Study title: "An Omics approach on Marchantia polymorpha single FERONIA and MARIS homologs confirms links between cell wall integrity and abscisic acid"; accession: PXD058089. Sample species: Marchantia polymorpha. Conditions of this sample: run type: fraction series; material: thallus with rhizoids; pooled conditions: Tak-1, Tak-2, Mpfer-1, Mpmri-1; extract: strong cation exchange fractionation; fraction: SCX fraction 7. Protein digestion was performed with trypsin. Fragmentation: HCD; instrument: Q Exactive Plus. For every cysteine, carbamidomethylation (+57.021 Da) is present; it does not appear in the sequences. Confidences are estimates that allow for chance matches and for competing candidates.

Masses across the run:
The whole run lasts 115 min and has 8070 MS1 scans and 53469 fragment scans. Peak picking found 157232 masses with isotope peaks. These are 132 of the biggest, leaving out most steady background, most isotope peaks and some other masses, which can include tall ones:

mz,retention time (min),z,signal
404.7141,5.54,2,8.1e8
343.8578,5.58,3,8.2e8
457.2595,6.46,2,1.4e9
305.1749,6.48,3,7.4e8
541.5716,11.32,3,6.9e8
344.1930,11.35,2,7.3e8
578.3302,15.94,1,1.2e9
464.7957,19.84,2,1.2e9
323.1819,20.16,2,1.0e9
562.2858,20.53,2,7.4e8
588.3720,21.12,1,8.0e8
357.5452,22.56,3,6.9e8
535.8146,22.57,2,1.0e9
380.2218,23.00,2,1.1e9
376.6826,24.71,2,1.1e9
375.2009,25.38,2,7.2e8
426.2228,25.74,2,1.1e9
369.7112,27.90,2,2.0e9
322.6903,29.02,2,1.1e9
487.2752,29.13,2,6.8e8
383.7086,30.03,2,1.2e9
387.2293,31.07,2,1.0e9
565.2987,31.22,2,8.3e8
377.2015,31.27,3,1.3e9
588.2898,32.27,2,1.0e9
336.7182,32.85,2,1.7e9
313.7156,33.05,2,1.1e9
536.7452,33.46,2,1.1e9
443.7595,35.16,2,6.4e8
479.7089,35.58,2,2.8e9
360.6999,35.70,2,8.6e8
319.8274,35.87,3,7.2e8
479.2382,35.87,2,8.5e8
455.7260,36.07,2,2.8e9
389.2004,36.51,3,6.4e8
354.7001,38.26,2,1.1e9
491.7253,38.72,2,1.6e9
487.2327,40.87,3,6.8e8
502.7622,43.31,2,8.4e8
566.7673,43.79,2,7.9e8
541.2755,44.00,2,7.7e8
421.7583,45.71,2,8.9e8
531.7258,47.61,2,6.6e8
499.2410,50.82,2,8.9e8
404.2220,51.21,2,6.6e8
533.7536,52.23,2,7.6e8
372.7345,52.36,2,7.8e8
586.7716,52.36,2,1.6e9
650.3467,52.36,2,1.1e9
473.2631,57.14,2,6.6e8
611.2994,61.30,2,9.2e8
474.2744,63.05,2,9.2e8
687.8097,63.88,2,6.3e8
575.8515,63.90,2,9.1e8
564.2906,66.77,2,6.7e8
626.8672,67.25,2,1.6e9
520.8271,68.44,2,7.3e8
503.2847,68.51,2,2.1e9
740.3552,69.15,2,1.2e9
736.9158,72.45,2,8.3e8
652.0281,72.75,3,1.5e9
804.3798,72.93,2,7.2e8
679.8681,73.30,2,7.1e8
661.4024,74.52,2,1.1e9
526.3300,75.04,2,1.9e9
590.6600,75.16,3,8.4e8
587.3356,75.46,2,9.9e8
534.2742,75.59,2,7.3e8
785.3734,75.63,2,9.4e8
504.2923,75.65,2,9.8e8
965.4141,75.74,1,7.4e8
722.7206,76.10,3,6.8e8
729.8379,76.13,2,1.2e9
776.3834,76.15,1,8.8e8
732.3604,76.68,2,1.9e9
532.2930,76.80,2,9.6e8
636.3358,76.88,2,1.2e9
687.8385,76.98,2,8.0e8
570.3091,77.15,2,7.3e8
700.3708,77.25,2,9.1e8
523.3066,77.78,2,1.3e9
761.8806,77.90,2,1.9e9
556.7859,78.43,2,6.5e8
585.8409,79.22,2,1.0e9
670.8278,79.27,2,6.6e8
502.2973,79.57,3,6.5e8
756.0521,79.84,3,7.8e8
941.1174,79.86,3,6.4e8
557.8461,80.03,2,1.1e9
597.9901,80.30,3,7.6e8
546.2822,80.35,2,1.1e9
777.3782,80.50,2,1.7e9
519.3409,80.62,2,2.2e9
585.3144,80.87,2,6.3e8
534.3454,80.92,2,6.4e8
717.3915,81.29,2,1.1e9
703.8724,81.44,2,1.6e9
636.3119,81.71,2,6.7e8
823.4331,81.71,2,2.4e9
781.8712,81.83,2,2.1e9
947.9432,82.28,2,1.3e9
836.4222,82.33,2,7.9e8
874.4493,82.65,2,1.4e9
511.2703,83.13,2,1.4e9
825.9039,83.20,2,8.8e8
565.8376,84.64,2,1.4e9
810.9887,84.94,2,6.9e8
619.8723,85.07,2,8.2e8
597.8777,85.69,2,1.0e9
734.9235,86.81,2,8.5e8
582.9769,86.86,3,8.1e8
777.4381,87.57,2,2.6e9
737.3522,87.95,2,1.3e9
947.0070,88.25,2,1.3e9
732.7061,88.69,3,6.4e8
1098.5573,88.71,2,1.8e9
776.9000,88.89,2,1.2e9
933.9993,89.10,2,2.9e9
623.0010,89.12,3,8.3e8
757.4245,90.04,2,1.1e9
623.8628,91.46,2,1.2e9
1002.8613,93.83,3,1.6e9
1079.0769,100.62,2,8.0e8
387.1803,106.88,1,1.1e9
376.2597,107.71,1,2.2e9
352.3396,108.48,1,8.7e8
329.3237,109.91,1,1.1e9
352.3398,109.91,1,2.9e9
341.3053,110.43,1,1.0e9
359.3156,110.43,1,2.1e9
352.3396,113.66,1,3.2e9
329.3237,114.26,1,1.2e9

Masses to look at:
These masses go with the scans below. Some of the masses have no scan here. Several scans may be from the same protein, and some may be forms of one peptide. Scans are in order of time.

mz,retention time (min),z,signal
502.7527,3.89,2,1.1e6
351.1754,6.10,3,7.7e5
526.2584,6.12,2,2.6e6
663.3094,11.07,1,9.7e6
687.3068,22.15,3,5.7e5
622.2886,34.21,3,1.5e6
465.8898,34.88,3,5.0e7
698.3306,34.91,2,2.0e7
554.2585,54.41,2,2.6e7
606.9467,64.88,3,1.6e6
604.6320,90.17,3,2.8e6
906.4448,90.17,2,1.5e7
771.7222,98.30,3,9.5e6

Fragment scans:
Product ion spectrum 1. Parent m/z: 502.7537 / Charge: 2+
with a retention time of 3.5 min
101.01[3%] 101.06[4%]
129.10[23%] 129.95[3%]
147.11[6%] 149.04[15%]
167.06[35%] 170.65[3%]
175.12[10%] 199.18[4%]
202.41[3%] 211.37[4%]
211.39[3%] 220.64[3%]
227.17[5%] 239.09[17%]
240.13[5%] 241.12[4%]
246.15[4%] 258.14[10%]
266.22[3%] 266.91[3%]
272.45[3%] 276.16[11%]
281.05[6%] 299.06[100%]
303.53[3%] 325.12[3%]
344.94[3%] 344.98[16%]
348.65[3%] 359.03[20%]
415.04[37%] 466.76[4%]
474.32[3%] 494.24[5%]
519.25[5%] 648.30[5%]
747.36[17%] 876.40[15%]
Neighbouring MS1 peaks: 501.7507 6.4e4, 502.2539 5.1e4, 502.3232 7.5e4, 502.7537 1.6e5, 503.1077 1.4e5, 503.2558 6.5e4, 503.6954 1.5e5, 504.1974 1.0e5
Match: KEVEASADR
Posterior probability: 0.99
Also possible: none
From: 1,4-alpha-glucan branching enzyme (AXG93_3873s1260, A0A176VHX8)
Fragment matches:
* 175.12 = y1
* 240.13 = b2-H2O
* 241.12 = b2-NH3
* 258.14 = b2
* 494.24 = prec-NH3++
* 519.25 = y5
* 648.30 = y6
* 747.36 = y7
* 876.40 = y8

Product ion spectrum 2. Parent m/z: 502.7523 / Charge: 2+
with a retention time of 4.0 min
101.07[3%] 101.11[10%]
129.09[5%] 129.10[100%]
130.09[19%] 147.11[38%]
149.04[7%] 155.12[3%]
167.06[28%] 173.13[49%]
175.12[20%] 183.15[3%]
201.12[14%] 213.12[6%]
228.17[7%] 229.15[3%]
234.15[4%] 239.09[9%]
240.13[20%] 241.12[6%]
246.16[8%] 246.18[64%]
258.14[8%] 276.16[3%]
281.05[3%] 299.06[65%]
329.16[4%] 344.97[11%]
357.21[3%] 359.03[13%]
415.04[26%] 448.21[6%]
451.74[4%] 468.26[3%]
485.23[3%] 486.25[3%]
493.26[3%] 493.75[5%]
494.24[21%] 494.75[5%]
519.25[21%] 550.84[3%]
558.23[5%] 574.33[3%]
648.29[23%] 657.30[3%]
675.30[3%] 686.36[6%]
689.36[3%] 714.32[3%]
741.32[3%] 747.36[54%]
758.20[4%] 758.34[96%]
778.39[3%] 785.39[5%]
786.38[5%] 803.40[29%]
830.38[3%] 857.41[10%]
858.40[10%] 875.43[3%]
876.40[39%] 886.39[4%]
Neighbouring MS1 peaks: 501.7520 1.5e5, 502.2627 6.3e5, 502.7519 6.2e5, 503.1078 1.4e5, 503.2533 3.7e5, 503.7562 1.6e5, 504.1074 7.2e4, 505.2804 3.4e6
Same precursor as scan 1. Shared peaks include that scan's b2, y1, y5, y6, y7 and y8.
Match: KEVEASADR
Posterior probability: 0.99
Also possible: none
From: 1,4-alpha-glucan branching enzyme (AXG93_3873s1260, A0A176VHX8)
Fragment matches:
* 101.11 = a1
* 175.12 = y1
* 240.13 = b2-H2O
* 241.12 = b2-NH3
* 258.14 = b2
* 357.21 = b3
* 448.21 = y4
* 486.25 = b4
* 493.75 = prec-H2O++
* 494.24 = prec-NH3++
* 519.25 = y5
* 648.29 = y6
* 747.36 = y7
* 830.38 = b8
* 858.40 = y8-H2O
* 876.40 = y8
Probably mixed in: TVNDRGDVK (2+), giving y1 147.11, b2 201.12, y2 246.18, y5 574.33, b7 758.34, y7 803.40, b8 857.41

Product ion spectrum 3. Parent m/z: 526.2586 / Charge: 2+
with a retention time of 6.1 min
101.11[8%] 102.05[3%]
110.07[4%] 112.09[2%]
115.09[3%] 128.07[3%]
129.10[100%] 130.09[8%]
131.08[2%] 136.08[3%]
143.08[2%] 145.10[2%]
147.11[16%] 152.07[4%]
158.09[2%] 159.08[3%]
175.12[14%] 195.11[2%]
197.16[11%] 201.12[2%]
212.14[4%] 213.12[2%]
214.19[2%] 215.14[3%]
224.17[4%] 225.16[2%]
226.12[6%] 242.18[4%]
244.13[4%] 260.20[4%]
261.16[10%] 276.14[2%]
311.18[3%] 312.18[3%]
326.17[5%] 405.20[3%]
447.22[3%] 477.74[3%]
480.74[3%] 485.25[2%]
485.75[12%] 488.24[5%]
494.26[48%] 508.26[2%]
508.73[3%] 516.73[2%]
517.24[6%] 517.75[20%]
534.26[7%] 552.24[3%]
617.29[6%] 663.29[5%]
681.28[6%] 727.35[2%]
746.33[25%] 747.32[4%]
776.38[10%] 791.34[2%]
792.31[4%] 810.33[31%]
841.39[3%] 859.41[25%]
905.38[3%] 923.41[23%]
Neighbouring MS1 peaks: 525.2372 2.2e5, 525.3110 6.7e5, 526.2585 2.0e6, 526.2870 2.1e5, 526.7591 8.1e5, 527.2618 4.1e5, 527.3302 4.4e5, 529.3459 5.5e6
Match: KIEEM[Oxidation]TER
Posterior probability: 0.98
Also possible: none
From: DEAD-box ATP-dependent RNA helicase 21 (AXG93_3040s1300, A0A176W1J4)
Fragment matches:
* 101.11 = a1
* 102.05 = imm E
* 112.09 = imm R-NH3
* 158.09 = y1-NH3
* 175.12 = y1
* 214.19 = a2
* 224.17 = b2-H2O
* 225.16 = b2-NH3
* 242.18 = b2
* 405.20 = y3
* 488.24 = y4-CH4SO
* 494.26 = prec-CH4SO++
* 517.24 = prec-H2O++
* 517.75 = prec-NH3++
* 552.24 = y4
* 617.29 = y5-CH4SO
* 663.29 = y5-H2O
* 681.28 = y5
* 746.33 = y6-CH4SO
* 792.31 = y6-H2O
* 810.33 = y6
* 859.41 = y7-CH4SO
* 923.41 = y7

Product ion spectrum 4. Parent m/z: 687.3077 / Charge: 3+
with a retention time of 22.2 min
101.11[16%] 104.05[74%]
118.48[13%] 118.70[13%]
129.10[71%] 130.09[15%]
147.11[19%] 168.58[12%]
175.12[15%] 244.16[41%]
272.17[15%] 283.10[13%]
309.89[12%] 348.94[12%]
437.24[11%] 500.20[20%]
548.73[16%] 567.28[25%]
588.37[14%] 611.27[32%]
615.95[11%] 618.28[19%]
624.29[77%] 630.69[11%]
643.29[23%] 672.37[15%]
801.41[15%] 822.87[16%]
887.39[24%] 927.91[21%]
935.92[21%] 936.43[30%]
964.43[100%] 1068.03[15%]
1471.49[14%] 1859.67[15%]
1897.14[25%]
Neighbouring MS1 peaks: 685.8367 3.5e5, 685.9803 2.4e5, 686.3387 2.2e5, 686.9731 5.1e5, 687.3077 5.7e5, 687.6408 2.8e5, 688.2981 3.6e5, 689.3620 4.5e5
Match: MGPENEREEDAEGNEKPK with an M+1 precursor
Posterior probability: 0.90
Also possible: none
From: RNA helicase (AXG93_2997s1020, A0A176VPV1)
Fragment matches:
* 104.05 = imm M
* 129.10 = y1-H2O
* 130.09 = y1-NH3
* 147.11 = y1
* 244.16 = y2
* 624.29 = y16+++
* 672.37 = y6
* 801.41 = y7
* 822.87 = y14++
* 887.39 = y15++
* 935.92 = y16++
* 936.43 = y16++ isotope
* 964.43 = y17++

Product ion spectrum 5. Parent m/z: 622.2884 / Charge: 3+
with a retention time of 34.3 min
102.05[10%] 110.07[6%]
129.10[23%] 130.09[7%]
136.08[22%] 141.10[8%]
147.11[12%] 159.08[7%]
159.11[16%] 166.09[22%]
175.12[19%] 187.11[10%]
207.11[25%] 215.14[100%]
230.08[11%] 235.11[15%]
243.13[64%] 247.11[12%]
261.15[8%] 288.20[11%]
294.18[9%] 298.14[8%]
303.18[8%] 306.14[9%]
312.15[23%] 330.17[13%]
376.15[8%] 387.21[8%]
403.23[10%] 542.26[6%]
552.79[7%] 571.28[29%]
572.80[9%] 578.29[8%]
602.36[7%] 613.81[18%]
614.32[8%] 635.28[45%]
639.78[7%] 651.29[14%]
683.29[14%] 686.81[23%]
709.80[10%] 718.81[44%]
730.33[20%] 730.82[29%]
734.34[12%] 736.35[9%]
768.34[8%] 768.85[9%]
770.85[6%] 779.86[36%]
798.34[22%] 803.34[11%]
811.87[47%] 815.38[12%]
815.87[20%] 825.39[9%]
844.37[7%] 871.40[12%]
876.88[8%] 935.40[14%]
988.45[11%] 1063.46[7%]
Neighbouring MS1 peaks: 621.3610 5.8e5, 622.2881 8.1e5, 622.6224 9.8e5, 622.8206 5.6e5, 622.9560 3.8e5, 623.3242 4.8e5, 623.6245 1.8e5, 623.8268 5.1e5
Match: LESVASSQQHYPESM[Oxidation]R
Posterior probability: 0.99
Also possible: none
From: V-ATPase proteolipid subunit C-like domain-containing protein (AXG93_4620s1400, A0A176VZH7)
Fragment matches:
* 102.05 = imm E
* 110.07 = imm H
* 136.08 = imm Y
* 159.08 = internal AS
* 159.11 = internal SV-CO
* 175.12 = y1
* 187.11 = internal SV
* 215.14 = a2
* 243.13 = b2
* 312.15 = b3-H2O
* 330.17 = b3
* 571.28 = y5-CH4SO
* 635.28 = y5
* 639.78 = y10++
* 651.29 = y11-CH4SO++
* 683.29 = y11++
* 686.81 = y12-CH4SO++
* 709.80 = y12-H2O++
* 718.81 = y12++
* 734.34 = y6-CH4SO
* 736.35 = y13-CH4SO++
* 768.34 = y13++
* 768.85 = y13++ isotope
* 779.86 = y14-CH4SO++
* 798.34 = y6
* 803.34 = y14-NH3++
* 811.87 = y14++
* 871.40 = y7-CH4SO
* 935.40 = y7
* 1063.46 = y8

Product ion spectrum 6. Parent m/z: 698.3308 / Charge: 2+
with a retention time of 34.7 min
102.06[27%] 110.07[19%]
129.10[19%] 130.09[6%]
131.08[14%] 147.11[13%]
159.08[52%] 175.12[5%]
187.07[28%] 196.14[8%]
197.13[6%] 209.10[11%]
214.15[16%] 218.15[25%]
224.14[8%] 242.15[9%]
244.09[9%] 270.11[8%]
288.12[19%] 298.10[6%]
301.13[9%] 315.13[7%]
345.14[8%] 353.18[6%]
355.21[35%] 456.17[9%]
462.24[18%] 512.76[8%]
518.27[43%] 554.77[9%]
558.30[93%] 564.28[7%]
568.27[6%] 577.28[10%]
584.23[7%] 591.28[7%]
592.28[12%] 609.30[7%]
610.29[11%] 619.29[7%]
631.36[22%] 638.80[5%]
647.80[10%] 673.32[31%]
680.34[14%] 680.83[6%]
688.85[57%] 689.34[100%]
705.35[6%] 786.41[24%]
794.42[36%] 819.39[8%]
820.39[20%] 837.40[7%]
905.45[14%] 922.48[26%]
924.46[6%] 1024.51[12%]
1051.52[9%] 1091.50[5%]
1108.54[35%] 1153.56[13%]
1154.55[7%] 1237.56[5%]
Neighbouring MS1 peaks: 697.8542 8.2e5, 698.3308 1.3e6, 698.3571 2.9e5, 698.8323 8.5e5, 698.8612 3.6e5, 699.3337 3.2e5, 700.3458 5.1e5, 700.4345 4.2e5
Match: TGEGEQYIYHAK
Posterior probability: 0.99
Also possible: none
From: NADH dehydrogenase [ubiquinone] 1 alpha subcomplex subunit 12 (AXG93_4094s1000, A0A176VW72)
Fragment matches:
* 102.06 = imm E
* 110.07 = imm H
* 129.10 = y1-H2O
* 130.09 = y1-NH3
* 131.08 = a2
* 147.11 = y1
* 159.08 = b2
* 187.07 = internal GE
* 209.10 = internal HA
* 218.15 = y2
* 244.09 = internal GEG
* 270.11 = b3-H2O
* 288.12 = b3
* 301.13 = internal YH
* 315.13 = internal GEQ
* 345.14 = b4
* 355.21 = y3
* 456.17 = b5-H2O
* 518.27 = y4
* 554.77 = y9++
* 568.27 = internal QYIY
* 584.23 = b6-H2O
* 610.29 = y10-H2O++
* 619.29 = y10++
* 631.36 = y5
* 638.80 = y11-H2O++
* 647.80 = y11++
* 794.42 = y6
* 905.45 = y7-NH3
* 922.48 = y7
* 1051.52 = y8
* 1108.54 = y9

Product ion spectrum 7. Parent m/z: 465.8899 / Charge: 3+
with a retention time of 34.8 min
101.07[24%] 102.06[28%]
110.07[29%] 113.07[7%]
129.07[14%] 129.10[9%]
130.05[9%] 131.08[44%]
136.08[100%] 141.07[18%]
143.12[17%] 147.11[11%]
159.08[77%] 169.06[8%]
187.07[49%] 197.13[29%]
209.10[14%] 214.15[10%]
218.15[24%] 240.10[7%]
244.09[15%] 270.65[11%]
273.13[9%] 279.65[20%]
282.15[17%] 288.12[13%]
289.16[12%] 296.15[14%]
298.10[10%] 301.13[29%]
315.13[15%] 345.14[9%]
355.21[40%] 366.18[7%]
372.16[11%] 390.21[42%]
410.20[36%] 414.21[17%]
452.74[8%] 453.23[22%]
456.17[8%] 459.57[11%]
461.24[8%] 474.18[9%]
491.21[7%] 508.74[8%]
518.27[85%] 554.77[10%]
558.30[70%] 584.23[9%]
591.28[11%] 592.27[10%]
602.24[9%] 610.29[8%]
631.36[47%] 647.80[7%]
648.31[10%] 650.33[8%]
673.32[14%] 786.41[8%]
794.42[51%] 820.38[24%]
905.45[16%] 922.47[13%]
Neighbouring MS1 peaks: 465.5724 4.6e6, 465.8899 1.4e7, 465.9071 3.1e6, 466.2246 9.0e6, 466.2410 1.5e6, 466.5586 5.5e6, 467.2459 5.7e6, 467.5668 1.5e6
Same neutral mass as scan 6, at another charge and at about the same time. The peaks in common include scan 6's y2, y3, y4, y5, y6, y7, y9++ and y11++.
Match: TGEGEQYIYHAK
Posterior probability: 0.99
Also possible: none
From: NADH dehydrogenase [ubiquinone] 1 alpha subcomplex subunit 12 (AXG93_4094s1000, A0A176VW72)
Fragment matches:
* 101.07 = imm Q
* 102.06 = imm E
* 110.07 = imm H
* 129.10 = y1-H2O
* 131.08 = a2
* 136.08 = imm Y
* 141.07 = b2-H2O
* 147.11 = y1
* 159.08 = b2
* 169.06 = internal GE-H2O
* 187.07 = internal GE
* 209.10 = internal HA
* 218.15 = y2
* 244.09 = internal GEG
* 273.13 = internal YH-CO
* 288.12 = b3
* 301.13 = internal YH
* 315.13 = internal GEQ
* 345.14 = b4
* 355.21 = y3
* 372.16 = internal YHA
* 414.21 = internal IYH
* 453.23 = y7-NH3++
* 456.17 = b5-H2O
* 474.18 = b5
* 518.27 = y4
* 554.77 = y9++
* 584.23 = b6-H2O
* 602.24 = b6
* 610.29 = y10-H2O++
* 631.36 = y5
* 647.80 = y11++
* 648.31 = y11++ isotope
* 794.42 = y6
* 905.45 = y7-NH3
* 922.47 = y7

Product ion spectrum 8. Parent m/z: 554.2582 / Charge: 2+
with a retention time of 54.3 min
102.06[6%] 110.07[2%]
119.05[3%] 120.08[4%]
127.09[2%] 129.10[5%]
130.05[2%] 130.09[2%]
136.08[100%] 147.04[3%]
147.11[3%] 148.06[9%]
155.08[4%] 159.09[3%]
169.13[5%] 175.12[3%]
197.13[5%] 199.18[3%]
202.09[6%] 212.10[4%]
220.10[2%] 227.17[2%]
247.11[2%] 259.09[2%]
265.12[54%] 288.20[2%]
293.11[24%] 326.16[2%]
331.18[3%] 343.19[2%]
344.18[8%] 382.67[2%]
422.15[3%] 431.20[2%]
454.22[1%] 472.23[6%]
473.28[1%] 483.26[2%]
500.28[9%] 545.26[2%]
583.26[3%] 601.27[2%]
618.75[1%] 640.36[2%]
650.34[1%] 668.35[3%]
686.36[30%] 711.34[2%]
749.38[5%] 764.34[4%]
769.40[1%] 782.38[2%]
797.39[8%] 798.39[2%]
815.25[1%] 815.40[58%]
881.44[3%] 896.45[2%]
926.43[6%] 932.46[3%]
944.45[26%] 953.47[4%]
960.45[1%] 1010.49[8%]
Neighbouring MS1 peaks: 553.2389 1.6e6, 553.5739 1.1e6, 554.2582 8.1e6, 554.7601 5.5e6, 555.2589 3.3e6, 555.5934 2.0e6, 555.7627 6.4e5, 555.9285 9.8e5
Match: YEEWRPVE
Posterior probability: 0.99
Also possible: none
From: NADH dehydrogenase [ubiquinone] 1 alpha subcomplex subunit 12 (AXG93_4094s1000, A0A176VW72)
Fragment matches:
* 102.06 = imm E
* 130.05 = y1-H2O
* 136.08 = imm Y
* 148.06 = y1
* 159.09 = imm W
* 169.13 = internal PV-CO
* 197.13 = internal PV
* 259.09 = internal EE
* 265.12 = a2
* 293.11 = b2
* 343.19 = internal WR
* 344.18 = y3
* 382.67 = b5++
* 422.15 = b3
* 431.20 = b6++
* 454.22 = internal EWR-H2O
* 472.23 = internal EWR
* 483.26 = y4-NH3
* 500.28 = y4
* 601.27 = internal EEWR
* 668.35 = y5-H2O
* 686.36 = y5
* 764.34 = b5
* 797.39 = y6-H2O
* 815.40 = y6
* 926.43 = y7-H2O
* 932.46 = a7
* 944.45 = y7
* 960.45 = b7

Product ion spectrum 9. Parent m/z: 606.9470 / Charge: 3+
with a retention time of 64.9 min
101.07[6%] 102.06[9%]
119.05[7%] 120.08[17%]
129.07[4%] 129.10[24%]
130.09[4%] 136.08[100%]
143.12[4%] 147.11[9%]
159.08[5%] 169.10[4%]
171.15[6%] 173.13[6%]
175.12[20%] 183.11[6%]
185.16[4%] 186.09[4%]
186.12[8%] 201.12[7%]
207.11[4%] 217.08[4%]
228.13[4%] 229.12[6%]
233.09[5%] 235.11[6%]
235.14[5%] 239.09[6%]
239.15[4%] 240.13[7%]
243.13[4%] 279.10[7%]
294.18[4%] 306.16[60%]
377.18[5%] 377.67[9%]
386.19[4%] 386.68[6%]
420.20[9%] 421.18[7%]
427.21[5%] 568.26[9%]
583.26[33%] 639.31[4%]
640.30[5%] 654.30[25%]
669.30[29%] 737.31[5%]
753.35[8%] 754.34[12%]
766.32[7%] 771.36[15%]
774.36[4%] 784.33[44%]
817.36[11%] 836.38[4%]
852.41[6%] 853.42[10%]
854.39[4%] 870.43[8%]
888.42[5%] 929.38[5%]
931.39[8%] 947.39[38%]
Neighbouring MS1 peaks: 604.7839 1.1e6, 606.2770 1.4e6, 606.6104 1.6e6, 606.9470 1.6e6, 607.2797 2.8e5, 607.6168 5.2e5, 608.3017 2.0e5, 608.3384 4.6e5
Match: QKEEAANVYDTFDMR with an M+2 precursor
Posterior probability: 0.99
Also possible: none
From: DEAD-box ATP-dependent RNA helicase 21 (AXG93_3040s1300, A0A176W1J4)
Fragment matches:
* 101.07 = a1
* 102.06 = imm E
* 120.08 = b2-H2O++
* 136.08 = imm Y
* 175.12 = y1
* 186.09 = internal AN
* 217.08 = internal DT
* 239.15 = b2-H2O
* 240.13 = b2-NH3
* 279.10 = internal YD
* 306.16 = y2
* 377.18 = b7-H2O++
* 377.67 = b7-NH3++
* 386.19 = b7++
* 386.68 = b7++ isotope
* 421.18 = y3
* 427.21 = b8-NH3++
* 568.26 = y4
* 639.31 = b6-H2O
* 640.30 = b6-NH3
* 669.30 = y5
* 753.35 = b7-H2O
* 754.34 = b7-NH3
* 766.32 = y6-H2O
* 771.36 = b7
* 784.33 = y6
* 836.38 = y14-NH3++
* 852.41 = b8-H2O
* 853.42 = b8-H2O isotope
* 870.43 = b8
* 929.38 = y7-H2O
* 947.39 = y7

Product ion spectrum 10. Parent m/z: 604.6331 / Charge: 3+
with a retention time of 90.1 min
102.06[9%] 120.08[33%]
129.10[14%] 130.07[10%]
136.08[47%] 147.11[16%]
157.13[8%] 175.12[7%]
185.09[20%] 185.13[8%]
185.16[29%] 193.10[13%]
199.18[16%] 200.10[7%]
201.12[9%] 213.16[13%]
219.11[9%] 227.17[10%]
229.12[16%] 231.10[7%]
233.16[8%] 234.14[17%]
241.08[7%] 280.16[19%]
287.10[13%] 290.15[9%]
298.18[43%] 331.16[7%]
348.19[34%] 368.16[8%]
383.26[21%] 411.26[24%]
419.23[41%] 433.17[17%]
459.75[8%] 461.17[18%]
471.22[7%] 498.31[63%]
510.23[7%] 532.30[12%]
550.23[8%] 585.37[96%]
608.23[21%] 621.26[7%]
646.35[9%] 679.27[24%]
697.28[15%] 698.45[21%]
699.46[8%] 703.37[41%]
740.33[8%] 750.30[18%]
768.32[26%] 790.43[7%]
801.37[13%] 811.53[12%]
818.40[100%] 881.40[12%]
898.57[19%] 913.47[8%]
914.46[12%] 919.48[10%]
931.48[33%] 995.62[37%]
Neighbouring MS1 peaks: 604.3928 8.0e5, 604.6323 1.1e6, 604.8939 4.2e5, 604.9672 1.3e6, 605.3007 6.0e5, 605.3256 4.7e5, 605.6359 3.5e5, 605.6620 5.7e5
Match: EEGYFAALLDGNLANSK
Posterior probability: 0.99
Also possible: none
From: NADH dehydrogenase [ubiquinone] 1 alpha subcomplex subunit 12 (AXG93_4094s1000, A0A176VW72)
Fragment matches:
* 102.06 = a1
* 120.08 = imm F
* 129.10 = y1-H2O
* 136.08 = imm Y
* 147.11 = y1
* 157.13 = internal AL-CO
* 185.13 = internal AL
* 199.18 = internal LL-CO
* 201.12 = internal LD-CO
* 219.11 = internal FA
* 227.17 = internal LL
* 229.12 = internal LD
* 231.10 = a2
* 234.14 = y2
* 241.08 = b2-H2O
* 287.10 = internal DGN
* 290.15 = internal FAA
* 331.16 = y3-NH3
* 348.19 = y3
* 368.16 = internal GYF
* 419.23 = y4
* 461.17 = b4-H2O
* 532.30 = y5
* 608.23 = b5-H2O
* 646.35 = y6
* 679.27 = b6-H2O
* 697.28 = b6
* 703.37 = y7
* 750.30 = b7-H2O
* 768.32 = b7
* 801.37 = y8-NH3
* 818.40 = y8
* 881.40 = b8
* 913.47 = y9-H2O
* 914.46 = y9-NH3
* 931.48 = y9

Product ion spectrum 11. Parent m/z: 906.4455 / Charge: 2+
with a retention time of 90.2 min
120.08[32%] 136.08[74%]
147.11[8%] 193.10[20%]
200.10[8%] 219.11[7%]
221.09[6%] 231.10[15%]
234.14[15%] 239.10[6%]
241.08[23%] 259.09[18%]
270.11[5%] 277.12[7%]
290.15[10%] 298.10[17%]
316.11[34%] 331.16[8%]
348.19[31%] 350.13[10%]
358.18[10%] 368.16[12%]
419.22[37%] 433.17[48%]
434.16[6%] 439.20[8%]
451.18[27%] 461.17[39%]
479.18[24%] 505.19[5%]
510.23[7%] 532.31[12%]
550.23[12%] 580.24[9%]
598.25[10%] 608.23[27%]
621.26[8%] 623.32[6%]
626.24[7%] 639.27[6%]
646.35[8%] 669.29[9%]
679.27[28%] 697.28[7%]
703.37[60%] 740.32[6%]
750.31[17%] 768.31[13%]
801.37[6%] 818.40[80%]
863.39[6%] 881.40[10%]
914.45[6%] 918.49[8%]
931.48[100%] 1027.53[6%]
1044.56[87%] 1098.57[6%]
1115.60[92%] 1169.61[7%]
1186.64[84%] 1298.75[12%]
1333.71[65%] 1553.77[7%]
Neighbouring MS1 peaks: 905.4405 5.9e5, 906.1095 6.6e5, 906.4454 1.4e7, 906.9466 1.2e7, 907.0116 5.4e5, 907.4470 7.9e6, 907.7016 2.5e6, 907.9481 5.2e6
The same neutral mass as scan 10, at another charge and at about the same time. The peaks in common include that scan's y2, y3, y4, y5, y6, y7, y8 and y9.
Match: EEGYFAALLDGNLANSK
Posterior probability: 0.99
Also possible: none
From: NADH dehydrogenase [ubiquinone] 1 alpha subcomplex subunit 12 (AXG93_4094s1000, A0A176VW72)
Fragment matches:
* 120.08 = imm F
* 136.08 = imm Y
* 147.11 = y1
* 193.10 = internal GY-CO
* 219.11 = internal FA
* 221.09 = internal GY
* 231.10 = a2
* 234.14 = y2
* 241.08 = b2-H2O
* 259.09 = b2
* 290.15 = internal FAA
* 298.10 = b3-H2O
* 316.11 = b3
* 331.16 = y3-NH3
* 348.19 = y3
* 350.13 = internal EGY
* 368.16 = internal GYF
* 419.22 = y4
* 439.20 = internal GYFA
* 451.18 = a4
* 461.17 = b4-H2O
* 479.18 = b4
* 532.31 = y5
* 598.25 = a5
* 608.23 = b5-H2O
* 626.24 = b5
* 646.35 = y6
* 669.29 = a6
* 679.27 = b6-H2O
* 697.28 = b6
* 703.37 = y7
* 740.32 = a7
* 750.31 = b7-H2O
* 768.31 = b7
* 801.37 = y8-NH3
* 818.40 = y8
* 863.39 = b8-H2O
* 881.40 = b8
* 914.45 = y9-NH3
* 931.48 = y9
* 1027.53 = y10-NH3
* 1044.56 = y10
* 1098.57 = y11-NH3
* 1115.60 = y11
* 1169.61 = y12-NH3
* 1186.64 = y12
* 1333.71 = y13

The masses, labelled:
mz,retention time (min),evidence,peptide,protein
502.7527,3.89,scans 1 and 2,KEVEASADR,"1,4-alpha-glucan branching enzyme (A0A176VHX8)"
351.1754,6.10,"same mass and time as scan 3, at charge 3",KIEEM[Oxidation]TER,DEAD-box ATP-dependent RNA helicase 21 (A0A176W1J4)
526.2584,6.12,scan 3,KIEEM[Oxidation]TER,DEAD-box ATP-dependent RNA helicase 21 (A0A176W1J4)
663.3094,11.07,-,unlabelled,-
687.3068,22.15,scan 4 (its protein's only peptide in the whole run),MGPENEREEDAEGNEKPK with an M+1 precursor,RNA helicase (A0A176VPV1) (rests on one peptide)
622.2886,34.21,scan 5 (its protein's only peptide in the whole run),LESVASSQQHYPESM[Oxidation]R,V-ATPase proteolipid subunit C-like domain-containing protein (A0A176VZH7) (rests on one peptide)
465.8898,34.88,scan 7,TGEGEQYIYHAK,NADH dehydrogenase [ubiquinone] 1 alpha subcomplex subunit 12 (A0A176VW72)
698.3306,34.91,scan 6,TGEGEQYIYHAK,NADH dehydrogenase [ubiquinone] 1 alpha subcomplex subunit 12 (A0A176VW72)
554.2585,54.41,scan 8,YEEWRPVE,NADH dehydrogenase [ubiquinone] 1 alpha subcomplex subunit 12 (A0A176VW72)
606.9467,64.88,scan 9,QKEEAANVYDTFDMR with an M+2 precursor,DEAD-box ATP-dependent RNA helicase 21 (A0A176W1J4)
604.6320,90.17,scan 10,EEGYFAALLDGNLANSK,NADH dehydrogenase [ubiquinone] 1 alpha subcomplex subunit 12 (A0A176VW72)
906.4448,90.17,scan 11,EEGYFAALLDGNLANSK,NADH dehydrogenase [ubiquinone] 1 alpha subcomplex subunit 12 (A0A176VW72)
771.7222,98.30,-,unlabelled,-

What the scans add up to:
- Scans 3 and 9: 2 peptides of DEAD-box ATP-dependent RNA helicase 21 (AXG93_3040s1300, A0A176W1J4). These scans cover residues 580-594 and 603-610 of its 1053 residues.
- Scans 6, 7, 8, 10 and 11: 3 peptides of NADH dehydrogenase [ubiquinone] 1 alpha subcomplex subunit 12 (AXG93_4094s1000, A0A176VW72). These scans cover residues 27-43, 124-135 and 149-156 of its 156 residues.